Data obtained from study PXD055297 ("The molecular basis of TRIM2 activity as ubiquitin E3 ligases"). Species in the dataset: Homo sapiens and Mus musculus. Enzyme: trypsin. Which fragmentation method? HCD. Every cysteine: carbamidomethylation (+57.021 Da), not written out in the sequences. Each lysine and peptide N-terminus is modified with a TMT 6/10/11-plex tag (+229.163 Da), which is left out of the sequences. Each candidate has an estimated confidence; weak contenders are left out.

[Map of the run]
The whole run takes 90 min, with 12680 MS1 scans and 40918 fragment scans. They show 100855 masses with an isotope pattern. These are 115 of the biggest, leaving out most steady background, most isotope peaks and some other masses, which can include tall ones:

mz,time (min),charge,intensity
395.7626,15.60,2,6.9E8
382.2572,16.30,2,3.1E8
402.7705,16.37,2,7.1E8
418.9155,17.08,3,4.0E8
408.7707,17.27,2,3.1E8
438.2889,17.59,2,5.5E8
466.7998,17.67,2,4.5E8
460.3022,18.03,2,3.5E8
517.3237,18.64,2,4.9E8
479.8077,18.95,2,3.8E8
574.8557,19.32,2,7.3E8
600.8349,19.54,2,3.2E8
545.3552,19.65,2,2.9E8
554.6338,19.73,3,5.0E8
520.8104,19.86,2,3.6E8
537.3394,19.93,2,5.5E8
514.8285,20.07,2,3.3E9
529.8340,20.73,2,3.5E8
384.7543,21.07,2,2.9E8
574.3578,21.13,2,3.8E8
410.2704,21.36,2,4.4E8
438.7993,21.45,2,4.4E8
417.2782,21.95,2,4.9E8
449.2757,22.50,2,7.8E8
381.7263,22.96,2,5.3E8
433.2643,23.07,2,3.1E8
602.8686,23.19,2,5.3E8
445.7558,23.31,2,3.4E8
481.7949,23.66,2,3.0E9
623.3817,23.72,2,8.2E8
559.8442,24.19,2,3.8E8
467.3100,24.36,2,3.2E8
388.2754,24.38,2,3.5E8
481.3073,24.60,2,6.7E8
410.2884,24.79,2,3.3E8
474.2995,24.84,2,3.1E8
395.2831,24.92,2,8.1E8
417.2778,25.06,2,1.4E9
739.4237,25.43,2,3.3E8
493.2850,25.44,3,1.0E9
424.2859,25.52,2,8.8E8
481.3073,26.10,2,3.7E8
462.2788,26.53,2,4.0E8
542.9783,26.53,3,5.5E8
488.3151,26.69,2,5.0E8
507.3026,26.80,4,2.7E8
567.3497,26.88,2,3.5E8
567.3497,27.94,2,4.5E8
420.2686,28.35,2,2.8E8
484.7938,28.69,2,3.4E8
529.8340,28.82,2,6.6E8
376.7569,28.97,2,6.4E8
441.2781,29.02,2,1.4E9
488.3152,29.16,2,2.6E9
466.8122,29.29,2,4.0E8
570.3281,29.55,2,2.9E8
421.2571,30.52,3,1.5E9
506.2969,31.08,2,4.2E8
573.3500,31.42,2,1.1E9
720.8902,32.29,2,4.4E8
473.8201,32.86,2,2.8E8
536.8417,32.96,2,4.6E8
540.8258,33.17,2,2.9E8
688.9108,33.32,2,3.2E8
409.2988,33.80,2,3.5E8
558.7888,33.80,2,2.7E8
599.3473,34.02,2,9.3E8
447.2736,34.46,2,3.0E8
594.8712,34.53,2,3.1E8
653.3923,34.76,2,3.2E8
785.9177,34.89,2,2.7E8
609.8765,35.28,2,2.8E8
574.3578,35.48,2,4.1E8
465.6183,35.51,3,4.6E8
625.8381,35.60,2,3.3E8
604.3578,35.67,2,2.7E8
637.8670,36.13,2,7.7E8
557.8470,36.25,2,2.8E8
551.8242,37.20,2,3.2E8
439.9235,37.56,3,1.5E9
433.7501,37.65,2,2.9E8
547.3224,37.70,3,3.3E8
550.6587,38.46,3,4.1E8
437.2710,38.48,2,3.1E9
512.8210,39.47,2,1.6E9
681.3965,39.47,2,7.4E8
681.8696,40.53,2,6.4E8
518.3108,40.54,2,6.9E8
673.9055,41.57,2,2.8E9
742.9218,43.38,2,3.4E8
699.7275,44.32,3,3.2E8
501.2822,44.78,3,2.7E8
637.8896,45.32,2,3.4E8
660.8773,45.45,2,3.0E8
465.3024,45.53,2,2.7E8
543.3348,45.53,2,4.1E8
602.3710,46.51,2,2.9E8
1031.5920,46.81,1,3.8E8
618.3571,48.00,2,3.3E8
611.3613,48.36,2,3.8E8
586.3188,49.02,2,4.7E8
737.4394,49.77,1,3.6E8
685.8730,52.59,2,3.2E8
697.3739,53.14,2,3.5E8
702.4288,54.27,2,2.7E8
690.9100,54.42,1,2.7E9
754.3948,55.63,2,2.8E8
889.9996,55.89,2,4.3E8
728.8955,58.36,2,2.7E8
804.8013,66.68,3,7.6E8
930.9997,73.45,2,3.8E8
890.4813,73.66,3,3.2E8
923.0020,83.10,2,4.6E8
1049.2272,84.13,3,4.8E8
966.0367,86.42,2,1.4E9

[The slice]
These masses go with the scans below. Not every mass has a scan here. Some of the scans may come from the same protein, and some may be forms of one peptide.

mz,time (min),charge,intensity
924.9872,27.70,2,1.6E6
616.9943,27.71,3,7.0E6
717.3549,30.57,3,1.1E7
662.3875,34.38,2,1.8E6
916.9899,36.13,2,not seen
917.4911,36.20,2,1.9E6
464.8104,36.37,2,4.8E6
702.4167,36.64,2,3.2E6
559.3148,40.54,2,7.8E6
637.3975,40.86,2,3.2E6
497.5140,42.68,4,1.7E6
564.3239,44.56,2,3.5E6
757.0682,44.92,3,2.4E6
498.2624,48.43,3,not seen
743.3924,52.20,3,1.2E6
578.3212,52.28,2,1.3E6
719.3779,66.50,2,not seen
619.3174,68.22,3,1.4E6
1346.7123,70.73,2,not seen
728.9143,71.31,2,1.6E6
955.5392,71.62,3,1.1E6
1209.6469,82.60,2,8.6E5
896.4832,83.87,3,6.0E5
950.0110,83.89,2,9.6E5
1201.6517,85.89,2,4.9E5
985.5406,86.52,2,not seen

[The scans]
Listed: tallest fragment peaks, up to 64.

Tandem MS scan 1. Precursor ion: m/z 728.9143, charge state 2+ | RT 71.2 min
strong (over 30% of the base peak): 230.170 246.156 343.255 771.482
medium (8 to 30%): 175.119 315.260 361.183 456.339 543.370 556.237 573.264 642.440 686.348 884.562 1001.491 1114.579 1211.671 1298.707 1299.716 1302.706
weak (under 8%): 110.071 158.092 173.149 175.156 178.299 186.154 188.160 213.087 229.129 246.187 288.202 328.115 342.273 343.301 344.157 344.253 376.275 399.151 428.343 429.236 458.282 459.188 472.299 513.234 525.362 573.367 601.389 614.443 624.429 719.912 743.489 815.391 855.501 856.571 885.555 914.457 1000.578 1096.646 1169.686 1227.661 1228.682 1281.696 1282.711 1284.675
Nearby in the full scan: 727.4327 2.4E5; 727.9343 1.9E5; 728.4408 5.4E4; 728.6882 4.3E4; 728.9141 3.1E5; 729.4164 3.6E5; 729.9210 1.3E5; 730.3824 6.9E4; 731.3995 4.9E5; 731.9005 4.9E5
Marked peaks: 175.119 y1, 246.156 y2, 361.183 y3, 573.264 y5, 686.348 y6, 815.391 y7, 914.457 y8, 1001.491 y9, 1114.579 y10, 343.255 b1, 456.339 b2, 543.370 b3, 642.440 b4, 771.482 b5, 884.562 b6, 1096.646 b8, 1211.671 b9, 1282.711 b10, 158.092 y1-17, 229.129 y2-17, 344.157 y3-17, 459.188 y4-17, 556.237 y5-17, 525.362 b3-18, 624.429 b4-18, 315.260 a1, 428.343 a2, 614.443 a4, 743.489 a5, 856.571 a6, 719.912 prec-18(2+), 213.087 PD internal, 328.115 PDD internal, 399.151 PDDA internal, 429.236 ISVE internal, 230.170 cleaved tag
Likeliest peptide: IISVELPDDAR - 0.99

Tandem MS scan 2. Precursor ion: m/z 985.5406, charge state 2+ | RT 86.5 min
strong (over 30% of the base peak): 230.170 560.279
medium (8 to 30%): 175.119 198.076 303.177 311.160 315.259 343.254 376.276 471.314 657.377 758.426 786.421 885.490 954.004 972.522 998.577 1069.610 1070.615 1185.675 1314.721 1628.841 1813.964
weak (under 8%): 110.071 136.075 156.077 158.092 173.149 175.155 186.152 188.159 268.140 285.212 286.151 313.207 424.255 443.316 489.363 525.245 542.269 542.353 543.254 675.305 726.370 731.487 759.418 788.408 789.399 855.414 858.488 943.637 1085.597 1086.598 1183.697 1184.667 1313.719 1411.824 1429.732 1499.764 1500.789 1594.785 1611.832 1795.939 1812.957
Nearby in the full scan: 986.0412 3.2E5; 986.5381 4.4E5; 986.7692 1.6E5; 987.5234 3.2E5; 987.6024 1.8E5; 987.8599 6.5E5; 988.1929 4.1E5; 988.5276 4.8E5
Marked peaks: 175.119 y1, 303.177 y2, 560.279 y4, 675.305 y5, 972.522 y8, 1085.597 y9, 1184.667 y10, 1313.719 y11, 1499.764 y13, 343.254 b1, 471.314 b2, 542.353 b3, 657.377 b4, 786.421 b5, 885.490 b6, 998.577 b7, 1069.610 b8, 158.092 y1-17, 286.151 y2-17, 542.269 y4-18, 543.254 y4-17, 315.259 a1, 443.316 a2, 758.426 a5, 230.170 cleaved tag, 1070.615 b8 isotope
Likeliest peptide: IQADEVIAILDQEQR - 0.99

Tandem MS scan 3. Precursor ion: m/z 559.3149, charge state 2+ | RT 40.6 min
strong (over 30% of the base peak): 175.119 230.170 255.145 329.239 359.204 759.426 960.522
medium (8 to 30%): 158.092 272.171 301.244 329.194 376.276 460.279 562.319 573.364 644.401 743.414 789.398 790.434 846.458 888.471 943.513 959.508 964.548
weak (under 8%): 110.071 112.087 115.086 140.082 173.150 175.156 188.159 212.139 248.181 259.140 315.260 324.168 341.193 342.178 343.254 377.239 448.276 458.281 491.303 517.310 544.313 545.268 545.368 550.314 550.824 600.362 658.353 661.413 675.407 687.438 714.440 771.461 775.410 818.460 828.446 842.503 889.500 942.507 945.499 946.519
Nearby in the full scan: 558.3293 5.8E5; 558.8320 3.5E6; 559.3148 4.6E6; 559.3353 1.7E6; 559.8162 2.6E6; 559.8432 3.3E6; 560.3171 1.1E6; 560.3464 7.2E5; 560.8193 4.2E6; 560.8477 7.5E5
Marked peaks: 175.119 y1, 272.171 y2, 359.204 y3, 545.268 y5, 658.353 y6, 789.398 y7, 329.239 b1, 460.279 b2, 573.364 b3, 644.401 b4, 759.426 b5, 846.458 b6, 943.513 b7, 158.092 y1-17, 255.145 y2-17, 341.193 y3-18, 342.178 y3-17, 828.446 b6-18, 301.244 a1, 545.368 a3, 818.460 a6, 550.314 prec-18(2+), 112.087 R-17 immonium, 230.170 cleaved tag
Likeliest peptide: VMLADSPR - 0.99

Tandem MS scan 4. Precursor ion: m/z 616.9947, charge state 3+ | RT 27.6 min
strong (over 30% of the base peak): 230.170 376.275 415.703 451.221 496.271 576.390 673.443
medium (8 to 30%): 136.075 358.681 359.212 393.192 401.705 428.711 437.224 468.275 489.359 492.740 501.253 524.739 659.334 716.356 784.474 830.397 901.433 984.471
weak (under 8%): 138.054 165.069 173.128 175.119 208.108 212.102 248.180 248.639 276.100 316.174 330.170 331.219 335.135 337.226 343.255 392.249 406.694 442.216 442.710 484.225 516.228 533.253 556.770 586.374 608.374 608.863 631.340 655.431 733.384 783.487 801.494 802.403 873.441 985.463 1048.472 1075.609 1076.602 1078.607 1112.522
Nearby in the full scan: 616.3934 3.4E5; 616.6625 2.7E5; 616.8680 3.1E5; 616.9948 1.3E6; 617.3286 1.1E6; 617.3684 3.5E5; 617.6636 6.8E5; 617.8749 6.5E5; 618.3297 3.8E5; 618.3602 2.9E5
Marked peaks: 376.275 y1, 489.359 y2, 576.390 y3, 673.443 y4, 337.226 y4(2+), 801.494 y5, 359.212 b1, 496.271 b2, 248.639 b2(2+), 659.334 b3, 330.170 b3(2+), 716.356 b4, 358.681 b4(2+), 830.397 b5, 415.703 b5(2+), 901.433 b6, 451.221 b6(2+), 1048.472 b7, 524.739 b7(2+), 655.431 y4-18, 783.487 y5-18, 784.474 y5-17, 392.249 y5-18(2+), 406.694 b5-18(2+), 442.216 b6-18(2+), 442.710 b6-17(2+), 984.471 b7-64, 516.228 b7-17(2+), 331.219 a1, 468.275 a2, 631.340 a3, 802.403 a5, 873.441 a6, 276.100 M[Oxidation]Q internal, 335.135 YGN internal, 136.075 Y immonium, 230.170 cleaved tag
Likeliest peptide: EHYGNAM[Oxidation]QPSIK - 0.99

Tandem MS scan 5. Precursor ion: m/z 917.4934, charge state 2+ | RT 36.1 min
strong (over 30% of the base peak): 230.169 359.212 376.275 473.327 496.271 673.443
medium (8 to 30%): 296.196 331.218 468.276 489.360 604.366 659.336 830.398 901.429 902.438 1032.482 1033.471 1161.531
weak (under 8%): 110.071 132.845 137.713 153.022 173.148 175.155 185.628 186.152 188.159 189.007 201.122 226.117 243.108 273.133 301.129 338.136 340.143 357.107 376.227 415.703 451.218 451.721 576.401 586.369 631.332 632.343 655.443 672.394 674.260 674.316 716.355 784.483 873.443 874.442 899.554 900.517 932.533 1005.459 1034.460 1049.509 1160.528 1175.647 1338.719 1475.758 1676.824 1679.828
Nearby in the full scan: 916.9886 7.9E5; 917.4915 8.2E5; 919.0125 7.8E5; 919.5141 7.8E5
Marked peaks: 376.275 y1, 489.360 y2, 576.401 y3, 673.443 y4, 932.533 y6, 359.212 b1, 496.271 b2, 659.336 b3, 716.355 b4, 830.398 b5, 901.429 b6, 451.218 b6(2+), 1032.482 b7, 1160.528 b8, 655.443 y4-18, 784.483 y5-17, 331.218 a1, 468.276 a2, 631.332 a3, 873.443 a6, 201.122 SI internal, 226.117 QP internal, 243.108 GNA internal, 273.133 HY-28 internal, 301.129 HY internal, 110.071 H immonium, 230.169 cleaved tag, 451.721 b6(2+) isotope, 874.442 a6 isotope, 902.438 b6 isotope, 1161.531 b8 isotope
Likeliest peptide: EHYGNAMQPSIK with an M+1 precursor - 0.99

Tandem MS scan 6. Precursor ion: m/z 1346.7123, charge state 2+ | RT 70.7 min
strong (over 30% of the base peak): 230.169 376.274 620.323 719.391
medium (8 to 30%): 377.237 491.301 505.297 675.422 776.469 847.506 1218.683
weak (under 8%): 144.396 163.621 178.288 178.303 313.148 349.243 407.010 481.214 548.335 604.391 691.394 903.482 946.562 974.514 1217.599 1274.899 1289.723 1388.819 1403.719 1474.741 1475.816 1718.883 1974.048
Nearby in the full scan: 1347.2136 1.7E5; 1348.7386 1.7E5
Marked peaks: 376.274 y1, 491.301 y2, 604.391 y3, 675.422 y4, 776.469 y5, 847.506 y6, 946.562 y7, 1218.683 y11, 1289.723 y12, 1475.816 y14, 1974.048 y20, 377.237 b1, 505.297 b2, 620.323 b3, 719.391 b4, 903.482 b6, 974.514 b7, 1217.599 b10, 1474.741 b13, 349.243 a1, 691.394 a4, 313.148 PSAG internal, 230.169 cleaved tag
Likeliest peptide: FQDVPSAGGESVAGGGTVATALDK - 0.99

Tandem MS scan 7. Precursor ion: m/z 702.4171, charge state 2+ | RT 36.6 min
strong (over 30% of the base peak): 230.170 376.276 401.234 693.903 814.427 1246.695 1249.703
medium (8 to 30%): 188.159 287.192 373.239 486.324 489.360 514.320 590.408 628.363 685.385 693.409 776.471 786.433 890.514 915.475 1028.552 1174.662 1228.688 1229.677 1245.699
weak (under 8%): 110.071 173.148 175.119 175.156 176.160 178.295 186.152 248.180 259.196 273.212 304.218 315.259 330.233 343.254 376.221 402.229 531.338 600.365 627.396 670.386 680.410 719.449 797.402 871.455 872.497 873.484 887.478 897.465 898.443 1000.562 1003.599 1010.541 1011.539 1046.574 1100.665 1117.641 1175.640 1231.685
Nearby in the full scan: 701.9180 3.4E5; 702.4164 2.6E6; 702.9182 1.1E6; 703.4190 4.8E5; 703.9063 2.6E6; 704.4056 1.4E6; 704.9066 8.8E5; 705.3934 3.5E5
Marked peaks: 376.276 y1, 489.360 y2, 590.408 y3, 719.449 y4, 776.471 y5, 890.514 y6, 1003.599 y7, 1117.641 y8, 287.192 b1, 401.234 b2, 514.320 b3, 628.363 b4, 685.385 b5, 814.427 b6, 915.475 b7, 1028.552 b8, 872.497 y6-18, 873.484 y6-17, 797.402 b6-17, 897.465 b7-18, 898.443 b7-17, 1010.541 b8-18, 1011.539 b8-17, 259.196 a1, 373.239 a2, 486.324 a3, 600.365 a4, 786.433 a6, 887.478 a7, 1000.562 a8, 693.409 prec-18(2+), 693.903 prec-17(2+), 230.170 cleaved tag
Likeliest peptide: GNLNGETIK - 0.99

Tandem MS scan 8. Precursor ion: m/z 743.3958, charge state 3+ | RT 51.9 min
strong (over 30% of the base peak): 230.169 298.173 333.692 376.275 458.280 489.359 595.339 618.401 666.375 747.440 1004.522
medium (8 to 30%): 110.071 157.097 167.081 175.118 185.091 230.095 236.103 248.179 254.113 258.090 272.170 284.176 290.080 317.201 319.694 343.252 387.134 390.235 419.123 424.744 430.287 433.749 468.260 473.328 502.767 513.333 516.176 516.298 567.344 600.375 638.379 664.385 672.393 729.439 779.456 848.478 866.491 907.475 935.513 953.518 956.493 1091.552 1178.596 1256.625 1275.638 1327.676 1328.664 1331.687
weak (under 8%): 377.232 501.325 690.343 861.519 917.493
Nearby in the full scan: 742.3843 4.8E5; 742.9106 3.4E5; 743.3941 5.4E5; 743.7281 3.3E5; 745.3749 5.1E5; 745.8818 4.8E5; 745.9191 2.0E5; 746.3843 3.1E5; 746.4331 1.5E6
Marked peaks: 376.275 y1, 489.359 y2, 618.401 y3, 747.440 y4, 907.475 y5, 1004.522 y6, 502.767 y6(2+), 1091.552 y7, 1178.596 y8, 1275.638 y9, 343.252 b1, 458.280 b2, 595.339 b3, 298.173 b3(2+), 666.375 b4, 333.692 b4(2+), 779.456 b5, 390.235 b5(2+), 866.491 b6, 433.749 b6(2+), 953.518 b7, 729.439 y4-18, 848.478 b6-18, 424.744 b6-18(2+), 935.513 b7-18, 468.260 b7-18(2+), 430.287 a2, 567.344 a3, 638.379 a4, 157.097 SP-28 internal, 167.081 SP-18 internal, 185.091 SP internal, 230.095 PC-28 internal, 258.090 PC internal, 290.080 CE internal, 387.134 PCE internal, 419.123 CEE internal, 516.176 PCEE internal, 110.071 H immonium, 230.169 cleaved tag
Likeliest peptide: LDHALSSPSSPCEEIK - 0.99

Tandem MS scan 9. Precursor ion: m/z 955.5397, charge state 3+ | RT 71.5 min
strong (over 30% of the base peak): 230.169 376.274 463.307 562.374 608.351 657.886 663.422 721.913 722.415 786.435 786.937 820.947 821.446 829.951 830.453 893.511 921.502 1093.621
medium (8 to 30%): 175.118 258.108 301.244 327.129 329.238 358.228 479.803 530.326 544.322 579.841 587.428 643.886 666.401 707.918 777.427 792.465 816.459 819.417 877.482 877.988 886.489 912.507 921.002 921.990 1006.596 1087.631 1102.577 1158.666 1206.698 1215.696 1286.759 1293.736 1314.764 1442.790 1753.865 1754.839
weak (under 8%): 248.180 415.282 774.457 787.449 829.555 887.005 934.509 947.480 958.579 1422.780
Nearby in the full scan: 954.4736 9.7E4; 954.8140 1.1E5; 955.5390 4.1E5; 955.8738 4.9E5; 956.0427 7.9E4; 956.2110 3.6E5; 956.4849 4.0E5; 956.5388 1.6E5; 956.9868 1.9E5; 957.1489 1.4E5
Marked peaks: 376.274 y1, 463.307 y2, 562.374 y3, 663.422 y4, 792.465 y5, 893.511 y6, 1006.596 y7, 1093.621 y8, 1293.736 y10, 1422.780 y11, 587.428 b1, 829.555 b3, 415.282 b3(2+), 479.803 b4(2+), 1087.631 b5, 544.322 b5(2+), 1158.666 b6, 579.841 b6(2+), 1215.696 b7, 608.351 b7(2+), 1314.764 b8, 657.886 b8(2+), 721.913 b9(2+), 786.435 b10(2+), 829.951 b11(2+), 886.489 b12(2+), 774.457 y5-18, 816.459 y13-18(2+), 777.427 b10-18(2+), 820.947 b11-18(2+), 821.446 b11-17(2+), 877.482 b12-18(2+), 877.988 b12-17(2+), 921.002 b13-18(2+), 921.502 b13-17(2+), 258.108 QE internal, 230.169 cleaved tag, 722.415 b9(2+) isotope, 786.937 b10(2+) isotope, 830.453 b11(2+) isotope
Likeliest peptide: KLEEEAGVQESLSLTETVSK - 0.99

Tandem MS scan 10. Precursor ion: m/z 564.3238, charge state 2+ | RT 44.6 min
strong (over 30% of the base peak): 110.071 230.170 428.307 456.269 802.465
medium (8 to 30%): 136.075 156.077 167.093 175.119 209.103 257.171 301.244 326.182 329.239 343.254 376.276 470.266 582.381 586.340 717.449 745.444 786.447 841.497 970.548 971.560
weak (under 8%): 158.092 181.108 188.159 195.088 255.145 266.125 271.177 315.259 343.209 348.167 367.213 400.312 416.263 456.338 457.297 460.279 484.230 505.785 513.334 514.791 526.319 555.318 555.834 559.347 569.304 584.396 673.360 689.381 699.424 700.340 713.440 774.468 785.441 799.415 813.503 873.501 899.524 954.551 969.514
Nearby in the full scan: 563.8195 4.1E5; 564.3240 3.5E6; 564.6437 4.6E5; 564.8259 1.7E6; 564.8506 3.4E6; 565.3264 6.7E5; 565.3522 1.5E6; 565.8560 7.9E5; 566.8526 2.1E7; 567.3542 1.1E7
Marked peaks: 175.119 y1, 343.209 y3, 569.304 y5, 799.415 y7, 329.239 b1, 460.279 b2, 559.347 b3, 785.441 b5, 158.092 y1-17, 255.145 y2-17, 326.182 y3-17, 301.244 a1, 555.318 prec-18(2+), 230.170 cleaved tag
Likeliest peptide: VMVPEAPR - 0.90

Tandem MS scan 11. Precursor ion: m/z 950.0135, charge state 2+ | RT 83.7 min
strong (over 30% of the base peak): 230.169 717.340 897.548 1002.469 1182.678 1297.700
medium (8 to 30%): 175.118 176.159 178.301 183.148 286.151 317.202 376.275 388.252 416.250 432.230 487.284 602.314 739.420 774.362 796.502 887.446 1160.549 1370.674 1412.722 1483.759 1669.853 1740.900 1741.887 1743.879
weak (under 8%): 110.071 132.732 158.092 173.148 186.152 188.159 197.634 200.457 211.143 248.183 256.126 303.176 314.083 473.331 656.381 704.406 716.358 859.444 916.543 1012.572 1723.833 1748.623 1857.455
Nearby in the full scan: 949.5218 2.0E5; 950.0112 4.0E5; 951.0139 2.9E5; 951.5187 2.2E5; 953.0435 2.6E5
Marked peaks: 175.118 y1, 303.176 y2, 796.502 y7, 897.548 y8, 1012.572 y9, 1182.678 y11, 1297.700 y12, 1412.722 y13, 416.250 b1, 487.284 b2, 602.314 b3, 717.340 b4, 774.362 b5, 887.446 b6, 1002.469 b7, 1160.549 b9, 1370.674 b11, 1483.759 b12, 158.092 y1-17, 286.151 y2-17, 388.252 a1, 859.444 a6, 183.148 PI-28 internal, 211.143 PI internal, 256.126 TGP internal, 230.169 cleaved tag
Likeliest peptide: WADDGLDTGPILLQR - 0.99

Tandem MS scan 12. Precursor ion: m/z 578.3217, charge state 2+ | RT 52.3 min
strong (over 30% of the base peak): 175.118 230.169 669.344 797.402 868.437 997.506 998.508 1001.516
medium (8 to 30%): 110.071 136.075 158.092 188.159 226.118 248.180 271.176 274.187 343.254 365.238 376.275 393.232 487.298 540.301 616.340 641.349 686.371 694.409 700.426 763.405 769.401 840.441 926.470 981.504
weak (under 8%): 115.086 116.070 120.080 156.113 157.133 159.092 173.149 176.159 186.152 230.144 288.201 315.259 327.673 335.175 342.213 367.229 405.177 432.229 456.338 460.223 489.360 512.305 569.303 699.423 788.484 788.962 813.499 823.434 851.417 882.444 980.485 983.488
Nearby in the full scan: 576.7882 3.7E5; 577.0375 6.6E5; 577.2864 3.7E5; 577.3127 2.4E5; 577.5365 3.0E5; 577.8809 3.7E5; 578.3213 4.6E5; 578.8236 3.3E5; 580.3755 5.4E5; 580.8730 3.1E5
Marked peaks: 175.118 y1, 288.201 y2, 487.298 y4, 616.340 y5, 763.405 y6, 393.232 b1, 540.301 b2, 669.344 b3, 797.402 b4, 868.437 b5, 158.092 y1-17, 271.176 y2-17, 342.213 y3-17, 851.417 b5-17, 365.238 a1, 512.305 a2, 641.349 a3, 769.401 a4, 840.441 a5, 405.177 FEQ internal, 120.080 F immonium, 136.075 Y immonium, 230.169 cleaved tag
Likeliest peptide: YFEQALR - 0.99

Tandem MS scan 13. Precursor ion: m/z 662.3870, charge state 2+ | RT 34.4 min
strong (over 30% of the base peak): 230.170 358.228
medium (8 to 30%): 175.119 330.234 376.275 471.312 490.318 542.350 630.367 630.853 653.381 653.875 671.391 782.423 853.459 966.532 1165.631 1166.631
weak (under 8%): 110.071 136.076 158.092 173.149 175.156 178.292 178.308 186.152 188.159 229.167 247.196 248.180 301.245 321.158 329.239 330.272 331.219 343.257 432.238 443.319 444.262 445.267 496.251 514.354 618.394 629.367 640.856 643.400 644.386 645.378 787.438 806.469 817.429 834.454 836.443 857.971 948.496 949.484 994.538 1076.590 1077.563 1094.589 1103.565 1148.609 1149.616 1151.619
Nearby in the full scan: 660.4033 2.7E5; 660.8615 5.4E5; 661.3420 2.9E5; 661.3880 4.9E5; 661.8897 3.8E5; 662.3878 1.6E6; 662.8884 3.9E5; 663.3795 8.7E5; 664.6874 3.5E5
Marked peaks: 376.275 y1, 490.318 y2, 653.381 y3, 782.423 y4, 853.459 y5, 358.228 b1, 471.312 b2, 542.350 b3, 671.391 b4, 834.454 b5, 948.496 b6, 817.429 b5-17, 330.234 a1, 443.319 a2, 514.354 a3, 643.400 a4, 653.875 prec-17(2+), 136.076 Y immonium, 230.170 cleaved tag
Likeliest peptide: QIAEYNK - 0.99

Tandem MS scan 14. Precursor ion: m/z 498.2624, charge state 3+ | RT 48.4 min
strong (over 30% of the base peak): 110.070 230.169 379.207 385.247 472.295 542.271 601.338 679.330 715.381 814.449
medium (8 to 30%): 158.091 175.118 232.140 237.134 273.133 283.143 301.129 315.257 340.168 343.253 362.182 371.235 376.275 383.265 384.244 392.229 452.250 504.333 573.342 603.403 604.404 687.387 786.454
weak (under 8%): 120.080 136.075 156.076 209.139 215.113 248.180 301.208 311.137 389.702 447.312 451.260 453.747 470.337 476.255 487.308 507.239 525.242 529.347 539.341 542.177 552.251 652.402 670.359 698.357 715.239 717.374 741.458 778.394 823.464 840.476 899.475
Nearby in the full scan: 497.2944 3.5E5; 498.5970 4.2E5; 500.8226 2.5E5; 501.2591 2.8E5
Marked peaks: 175.118 y1, 232.140 y2, 379.207 y3, 542.271 y4, 679.330 y5, 340.168 y5(2+), 778.394 y6, 389.702 y6(2+), 343.253 b1, 472.295 b2, 601.338 b3, 715.381 b4, 814.449 b5, 476.255 b6(2+), 158.091 y1-17, 215.113 y2-17, 362.182 y3-17, 525.242 y4-17, 698.357 b4-17, 315.257 a1, 573.342 a3, 687.387 a4, 786.454 a5, 209.139 VH-28 internal, 237.134 VH internal, 273.133 HY-28 internal, 283.143 YF-28 internal, 301.129 HY internal, 311.137 YF internal, 110.070 H immonium, 120.080 F immonium, 136.075 Y immonium, 230.169 cleaved tag
Likeliest peptide: LEENVHYFGR - 0.99

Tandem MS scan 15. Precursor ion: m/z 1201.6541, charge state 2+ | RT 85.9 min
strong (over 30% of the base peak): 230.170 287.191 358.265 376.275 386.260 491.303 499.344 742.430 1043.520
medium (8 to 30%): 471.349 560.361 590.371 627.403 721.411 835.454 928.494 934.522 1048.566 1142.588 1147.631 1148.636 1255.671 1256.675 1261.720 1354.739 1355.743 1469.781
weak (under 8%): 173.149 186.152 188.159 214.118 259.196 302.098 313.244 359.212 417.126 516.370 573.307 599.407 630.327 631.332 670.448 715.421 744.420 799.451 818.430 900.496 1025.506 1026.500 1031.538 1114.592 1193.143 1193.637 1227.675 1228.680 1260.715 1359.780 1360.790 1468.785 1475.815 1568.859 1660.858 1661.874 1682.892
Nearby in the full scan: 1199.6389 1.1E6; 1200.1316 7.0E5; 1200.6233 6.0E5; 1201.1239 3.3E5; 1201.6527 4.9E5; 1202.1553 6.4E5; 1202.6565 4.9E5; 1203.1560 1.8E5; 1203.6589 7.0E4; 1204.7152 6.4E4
Marked peaks: 376.275 y1, 491.303 y2, 590.371 y3, 721.411 y4, 835.454 y5, 934.522 y6, 1048.566 y7, 1147.631 y8, 1260.715 y9, 1359.780 y10, 287.191 b1, 386.260 b2, 499.344 b3, 627.403 b4, 742.430 b5, 799.451 b6, 928.494 b7, 1043.520 b8, 1142.588 b9, 1255.671 b10, 1354.739 b11, 1468.785 b12, 818.430 y5-17, 1031.538 y7-17, 1025.506 b8-18, 1026.500 b8-17, 259.196 a1, 358.265 a2, 471.349 a3, 599.407 a4, 900.496 a7, 1114.592 a9, 1227.675 a10, 1193.143 prec-17(2+), 214.118 VN internal, 302.098 DGE internal, 417.126 DGED internal, 230.170 cleaved tag, 1148.636 y8 isotope, 1193.637 prec-17(2+) isotope, 1228.680 a10 isotope, 1256.675 b10 isotope, 1355.743 b11 isotope, 1360.790 y10 isotope, 1469.781 b12 isotope
Likeliest peptide: GVLQDGEDVLVNVNMVDK - 0.99

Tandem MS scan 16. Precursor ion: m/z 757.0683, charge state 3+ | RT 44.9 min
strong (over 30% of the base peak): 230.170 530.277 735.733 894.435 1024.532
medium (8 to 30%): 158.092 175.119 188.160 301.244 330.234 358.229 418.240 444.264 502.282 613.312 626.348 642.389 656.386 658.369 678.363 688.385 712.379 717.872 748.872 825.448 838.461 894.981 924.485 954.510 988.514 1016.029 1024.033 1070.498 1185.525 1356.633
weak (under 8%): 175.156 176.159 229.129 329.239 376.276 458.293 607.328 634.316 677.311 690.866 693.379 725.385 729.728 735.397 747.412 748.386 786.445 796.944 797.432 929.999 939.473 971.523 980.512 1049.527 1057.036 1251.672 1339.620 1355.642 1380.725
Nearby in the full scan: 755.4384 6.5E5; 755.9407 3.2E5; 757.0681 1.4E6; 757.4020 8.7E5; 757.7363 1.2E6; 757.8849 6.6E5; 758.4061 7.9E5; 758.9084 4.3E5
Marked peaks: 175.119 y1, 418.240 y4, 634.316 y6, 894.435 y8, 626.348 y9(2+), 1380.725 y10, 690.866 y10(2+), 747.412 y11(2+), 796.944 y12(2+), 358.229 b1, 530.277 b3, 677.311 b4, 688.385 b8(2+), 158.092 y1-17, 229.129 y2-17, 613.312 b4-64, 712.379 b5-64, 954.510 b7-64, 330.234 a1, 502.282 a3, 735.733 prec-64(3+), 230.170 cleaved tag
Likeliest peptide: QGDM[Oxidation]VLEKPYSEATAR - 0.99
Probable second peptide in the scan: VDYAFNTNANR [z=2] - 444.264 b2, 607.328 b3, 678.363 b4, 939.473 b6, 1070.498 y9, 1185.525 y10

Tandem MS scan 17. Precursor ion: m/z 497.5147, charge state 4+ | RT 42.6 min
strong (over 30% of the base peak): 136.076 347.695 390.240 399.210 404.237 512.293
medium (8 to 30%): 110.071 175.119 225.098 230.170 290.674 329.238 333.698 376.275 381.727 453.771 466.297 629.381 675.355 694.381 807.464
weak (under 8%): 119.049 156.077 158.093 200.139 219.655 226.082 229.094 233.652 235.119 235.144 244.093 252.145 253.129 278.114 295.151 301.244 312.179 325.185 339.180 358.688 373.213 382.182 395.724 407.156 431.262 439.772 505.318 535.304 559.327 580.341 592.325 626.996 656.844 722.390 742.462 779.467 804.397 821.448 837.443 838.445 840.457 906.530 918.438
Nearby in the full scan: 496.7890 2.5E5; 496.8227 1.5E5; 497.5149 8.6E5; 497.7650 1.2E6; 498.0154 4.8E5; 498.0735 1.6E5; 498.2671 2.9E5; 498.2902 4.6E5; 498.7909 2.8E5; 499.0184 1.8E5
Marked peaks: 175.119 y1, 312.179 y2, 399.210 y3, 512.293 y4, 675.355 y5, 804.397 y6, 918.438 y7, 329.238 b1, 466.297 b2, 233.652 b2(2+), 580.341 b3, 290.674 b3(2+), 694.381 b4, 347.695 b4(2+), 807.464 b5, 404.237 b5(2+), 906.530 b6, 453.771 b6(2+), 535.304 b7(2+), 592.325 b8(2+), 656.844 b9(2+), 158.093 y1-17, 295.151 y2-17, 382.182 y3-17, 339.180 b4-17(2+), 395.724 b5-17(2+), 301.244 a1, 779.467 a5, 225.098 SH internal, 226.082 NE-18 internal, 229.094 NN internal, 244.093 NE internal, 278.114 YN internal, 407.156 YNE internal, 110.071 H immonium, 136.076 Y immonium, 230.170 cleaved tag
Likeliest peptide: VHNNIVYNEYISHR - 0.99

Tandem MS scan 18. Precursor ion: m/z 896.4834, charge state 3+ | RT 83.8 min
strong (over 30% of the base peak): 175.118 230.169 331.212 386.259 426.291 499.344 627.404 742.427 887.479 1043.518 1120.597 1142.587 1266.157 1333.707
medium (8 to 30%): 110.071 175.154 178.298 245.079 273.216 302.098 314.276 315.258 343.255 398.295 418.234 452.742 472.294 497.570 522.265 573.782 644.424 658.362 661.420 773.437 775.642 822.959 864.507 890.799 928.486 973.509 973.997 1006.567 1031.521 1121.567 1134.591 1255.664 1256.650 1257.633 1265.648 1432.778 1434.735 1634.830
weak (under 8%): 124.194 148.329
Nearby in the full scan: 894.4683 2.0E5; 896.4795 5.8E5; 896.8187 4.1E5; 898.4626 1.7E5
Compared with scan 15, the neutral mass is about 285.13 Da heavier. The peaks in common include that scan's b2, b3, b4, b5, b7, b8, b9 and b10. Moved by the same mass: scan 15's y1 to 661.420 (y3 here), y5 to 1120.597 (y7 here), y7 to 1333.707 (y9 here), y8 to 1432.778 (y10 here).
Marked peaks: 175.118 y1, 661.420 y3, 331.212 y3(2+), 1120.597 y7, 1333.707 y9, 1432.778 y10, 773.437 y11(2+), 822.959 y12(2+), 973.509 y15(2+), 386.259 b2, 499.344 b3, 627.404 b4, 742.427 b5, 928.486 b7, 1043.518 b8, 1142.587 b9, 1255.664 b10, 890.799 prec-17(3+), 302.098 DGE internal, 230.169 cleaved tag
Likeliest peptide: GVLQDGEDVLVNVNMVDKER - 0.99

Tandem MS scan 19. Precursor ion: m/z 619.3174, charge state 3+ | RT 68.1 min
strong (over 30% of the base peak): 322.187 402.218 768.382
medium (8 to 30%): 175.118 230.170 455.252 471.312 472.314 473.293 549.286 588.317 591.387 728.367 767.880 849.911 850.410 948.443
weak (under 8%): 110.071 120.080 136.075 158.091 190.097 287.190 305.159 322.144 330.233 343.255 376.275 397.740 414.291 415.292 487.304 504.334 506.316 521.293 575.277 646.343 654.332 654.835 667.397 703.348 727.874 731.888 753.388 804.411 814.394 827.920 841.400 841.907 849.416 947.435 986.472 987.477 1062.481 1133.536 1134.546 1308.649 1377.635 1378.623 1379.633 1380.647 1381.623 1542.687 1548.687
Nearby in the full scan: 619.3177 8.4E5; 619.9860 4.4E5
Marked peaks: 175.118 y1, 322.187 y2, 397.740 y4(2+), 455.252 y5(2+), 654.332 y8(2+), 727.874 y9(2+), 287.190 b1, 402.218 b2, 549.286 b3, 646.343 b4, 947.435 b6, 1062.481 b7, 767.880 b9(2+), 158.091 y1-17, 305.159 y2-17, 814.394 b5-18, 521.293 a3, 473.293 DK internal, 588.317 DDK internal, 703.348 DDKD internal, 986.472 PWDDKD internal, 120.080 F immonium, 230.170 cleaved tag
Likeliest peptide: GDFPWDDKDFR - 0.99

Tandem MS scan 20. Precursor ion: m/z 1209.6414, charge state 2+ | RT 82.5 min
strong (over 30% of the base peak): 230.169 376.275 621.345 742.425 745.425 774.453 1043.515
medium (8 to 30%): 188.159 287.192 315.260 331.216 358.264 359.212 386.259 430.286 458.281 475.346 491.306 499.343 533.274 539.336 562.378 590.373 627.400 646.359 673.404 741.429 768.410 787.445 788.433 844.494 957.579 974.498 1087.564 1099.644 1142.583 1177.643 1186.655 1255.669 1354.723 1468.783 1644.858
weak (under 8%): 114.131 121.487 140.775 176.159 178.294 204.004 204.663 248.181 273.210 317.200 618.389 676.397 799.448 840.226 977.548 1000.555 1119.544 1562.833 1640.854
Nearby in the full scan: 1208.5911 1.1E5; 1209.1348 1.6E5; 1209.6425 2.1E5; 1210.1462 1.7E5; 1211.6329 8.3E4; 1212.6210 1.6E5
Against scan 15, this peptide measures about 15.97 Da heavier. Recurring here: that scan's b8, b9, b10, b11, b12, y1, y2 and y3.
Marked peaks: 376.275 y1, 491.306 y2, 590.373 y3, 287.192 b1, 386.259 b2, 499.343 b3, 627.400 b4, 742.425 b5, 799.448 b6, 1043.515 b8, 1142.583 b9, 1255.669 b10, 1354.723 b11, 1468.783 b12, 673.404 y4-64, 787.445 y5-64, 1000.555 y7-64, 358.264 a2, 1177.643 prec-64(2+), 230.169 cleaved tag
Likeliest peptide: GVLQDGEDVLVNVNM[Oxidation]VDK - 0.90

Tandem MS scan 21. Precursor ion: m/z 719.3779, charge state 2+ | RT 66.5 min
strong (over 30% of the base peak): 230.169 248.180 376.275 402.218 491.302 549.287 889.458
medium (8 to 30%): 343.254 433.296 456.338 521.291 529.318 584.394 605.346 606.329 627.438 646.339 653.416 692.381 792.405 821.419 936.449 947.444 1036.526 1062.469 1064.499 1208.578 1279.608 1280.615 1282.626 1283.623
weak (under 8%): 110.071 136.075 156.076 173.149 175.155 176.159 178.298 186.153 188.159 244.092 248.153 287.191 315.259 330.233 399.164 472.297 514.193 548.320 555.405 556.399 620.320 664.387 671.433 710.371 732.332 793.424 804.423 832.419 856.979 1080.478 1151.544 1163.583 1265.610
Against scan 19, the neutral mass is about 418.19 Da lighter. The peaks in common include that scan's b1, b2, b3, b4, b6 and b7.
Marked peaks: 376.275 y1, 491.302 y2, 606.329 y3, 792.405 y4, 889.458 y5, 1036.526 y6, 1151.544 y7, 287.191 b1, 402.218 b2, 549.287 b3, 646.339 b4, 832.419 b5, 947.444 b6, 1062.469 b7, 521.291 a3, 804.423 a5, 710.371 prec-18(2+), 399.164 PWD internal, 514.193 PWDD internal, 230.169 cleaved tag
Likeliest peptide: GDFPWDDK - 0.99

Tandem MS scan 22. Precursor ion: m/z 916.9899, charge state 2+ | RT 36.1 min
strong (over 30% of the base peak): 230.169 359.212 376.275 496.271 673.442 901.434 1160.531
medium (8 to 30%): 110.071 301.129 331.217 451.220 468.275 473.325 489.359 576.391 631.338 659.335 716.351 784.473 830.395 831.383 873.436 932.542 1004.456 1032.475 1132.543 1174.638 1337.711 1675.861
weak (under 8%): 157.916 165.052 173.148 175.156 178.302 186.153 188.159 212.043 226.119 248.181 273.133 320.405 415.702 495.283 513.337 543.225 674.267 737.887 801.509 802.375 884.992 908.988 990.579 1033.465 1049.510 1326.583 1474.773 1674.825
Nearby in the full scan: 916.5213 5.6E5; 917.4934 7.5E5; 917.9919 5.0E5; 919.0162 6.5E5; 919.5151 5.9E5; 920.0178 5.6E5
Compared with scan 4, the neutral mass is about 16.00 Da lighter. The peaks in common include that scan's b5, b6, b6(2+), y1, y2, y3, y4 and y5. Shifted by that mass: that scan's b7 to 1032.475.
Marked peaks: 376.275 y1, 489.359 y2, 576.391 y3, 673.442 y4, 801.509 y5, 932.542 y6, 1174.638 y9, 1337.711 y10, 1474.773 y11, 737.887 y11(2+), 359.212 b1, 496.271 b2, 659.335 b3, 716.351 b4, 830.395 b5, 901.434 b6, 451.220 b6(2+), 1032.475 b7, 1160.531 b8, 784.473 y5-17, 331.217 a1, 468.275 a2, 631.338 a3, 873.436 a6, 1132.543 a8, 226.119 QP internal, 273.133 HY-28 internal, 301.129 HY internal, 110.071 H immonium, 230.169 cleaved tag
Likeliest peptide: EHYGNAMQPSIK - 0.99

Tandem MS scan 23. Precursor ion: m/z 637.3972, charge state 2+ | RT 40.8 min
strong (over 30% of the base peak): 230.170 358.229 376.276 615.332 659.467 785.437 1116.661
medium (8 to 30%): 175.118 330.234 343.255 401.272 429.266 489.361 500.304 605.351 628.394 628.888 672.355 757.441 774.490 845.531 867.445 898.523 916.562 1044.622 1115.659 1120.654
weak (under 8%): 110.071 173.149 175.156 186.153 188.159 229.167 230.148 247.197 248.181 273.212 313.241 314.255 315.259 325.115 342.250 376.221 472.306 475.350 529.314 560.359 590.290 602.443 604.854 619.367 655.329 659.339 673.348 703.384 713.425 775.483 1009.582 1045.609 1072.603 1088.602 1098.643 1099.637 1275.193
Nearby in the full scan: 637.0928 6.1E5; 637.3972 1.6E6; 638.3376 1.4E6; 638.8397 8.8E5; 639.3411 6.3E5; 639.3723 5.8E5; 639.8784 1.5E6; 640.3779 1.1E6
Marked peaks: 376.276 y1, 489.361 y2, 602.443 y3, 659.467 y4, 330.234 y4(2+), 774.490 y5, 845.531 y6, 916.562 y7, 358.229 b1, 429.266 b2, 500.304 b3, 615.332 b4, 672.355 b5, 785.437 b6, 898.523 b7, 655.329 b5-17, 401.272 a2, 472.306 a3, 757.441 a6, 628.394 prec-18(2+), 628.888 prec-17(2+), 230.170 cleaved tag
Likeliest peptide: QAADGIIK - 0.99

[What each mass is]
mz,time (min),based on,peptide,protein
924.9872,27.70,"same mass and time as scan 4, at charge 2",EHYGNAM[Oxidation]QPSIK,Phyhipl
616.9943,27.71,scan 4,EHYGNAM[Oxidation]QPSIK,Phyhipl
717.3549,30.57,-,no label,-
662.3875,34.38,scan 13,QIAEYNK,Ift74
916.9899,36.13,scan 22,EHYGNAMQPSIK,Phyhipl
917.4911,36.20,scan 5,EHYGNAMQPSIK with an M+1 precursor,Phyhipl
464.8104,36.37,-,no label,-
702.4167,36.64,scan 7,GNLNGETIK,Reln
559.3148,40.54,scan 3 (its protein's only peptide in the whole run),VMLADSPR,Rbm45 (rests on one peptide)
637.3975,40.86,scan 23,QAADGIIK,Ift74
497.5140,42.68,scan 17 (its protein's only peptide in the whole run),VHNNIVYNEYISHR,Kin (rests on one peptide)
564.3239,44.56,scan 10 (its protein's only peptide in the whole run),VMVPEAPR,Rpp14 (rests on one peptide)
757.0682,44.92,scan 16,QGDM[Oxidation]VLEKPYSEATAR,Afg3l2
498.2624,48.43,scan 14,LEENVHYFGR,Acad9
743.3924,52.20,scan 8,LDHALSSPSSPCEEIK,Phyhipl
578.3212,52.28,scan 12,YFEQALR,P3h2
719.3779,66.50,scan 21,GDFPWDDK,Afg3l2
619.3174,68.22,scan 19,GDFPWDDKDFR,Afg3l2
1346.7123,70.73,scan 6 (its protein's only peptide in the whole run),FQDVPSAGGESVAGGGTVATALDK,Cast (rests on one peptide)
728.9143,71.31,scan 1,IISVELPDDAR,Reln
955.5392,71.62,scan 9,KLEEEAGVQESLSLTETVSK,Setd3
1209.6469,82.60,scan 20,GVLQDGEDVLVNVNM[Oxidation]VDK,Sart1
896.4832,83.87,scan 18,GVLQDGEDVLVNVNMVDKER,Sart1
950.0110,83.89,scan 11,WADDGLDTGPILLQR,Aldh1l2
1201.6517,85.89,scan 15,GVLQDGEDVLVNVNMVDK,Sart1
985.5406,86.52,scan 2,IQADEVIAILDQEQR,P3h2

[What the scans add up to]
- Scans 1 and 7: 2 peptides of Reelin (Reln, Q60841). These scans cover residues 824-834 and 1827-1835 of its 3461 residues.
- Scans 2 and 12: 2 peptides of Prolyl 3-hydroxylase 2 (P3h2, Q8CG71). These scans cover residues 227-233 and 676-690 of its 703 residues.
- Scans 4, 5, 8 and 22: 2 peptides of Phytanoyl-CoA hydroxylase-interacting protein-like (Phyhipl, Q8BGT8). These scans cover residues 6-21 and 199-210 of its 375 residues.
- Scans 13 and 23: 2 peptides of Intraflagellar transport protein 74 homolog (Ift74, Q8BKE9). These scans cover residues 213-220 and 582-588 of its 600 residues.
- Scans 15, 18 and 20: 2 peptides of U4/U6.U5 tri-snRNP-associated protein 1 (Sart1, Q9Z315). These scans cover residues 280-299 of its 806 residues.
- Scans 16, 19 and 21: 3 peptides of Mitochondrial inner membrane m-AAA protease component AFG3L2 (Afg3l2, Q8JZQ2). These scans cover residues 133-143 and 679-694 of its 802 residues.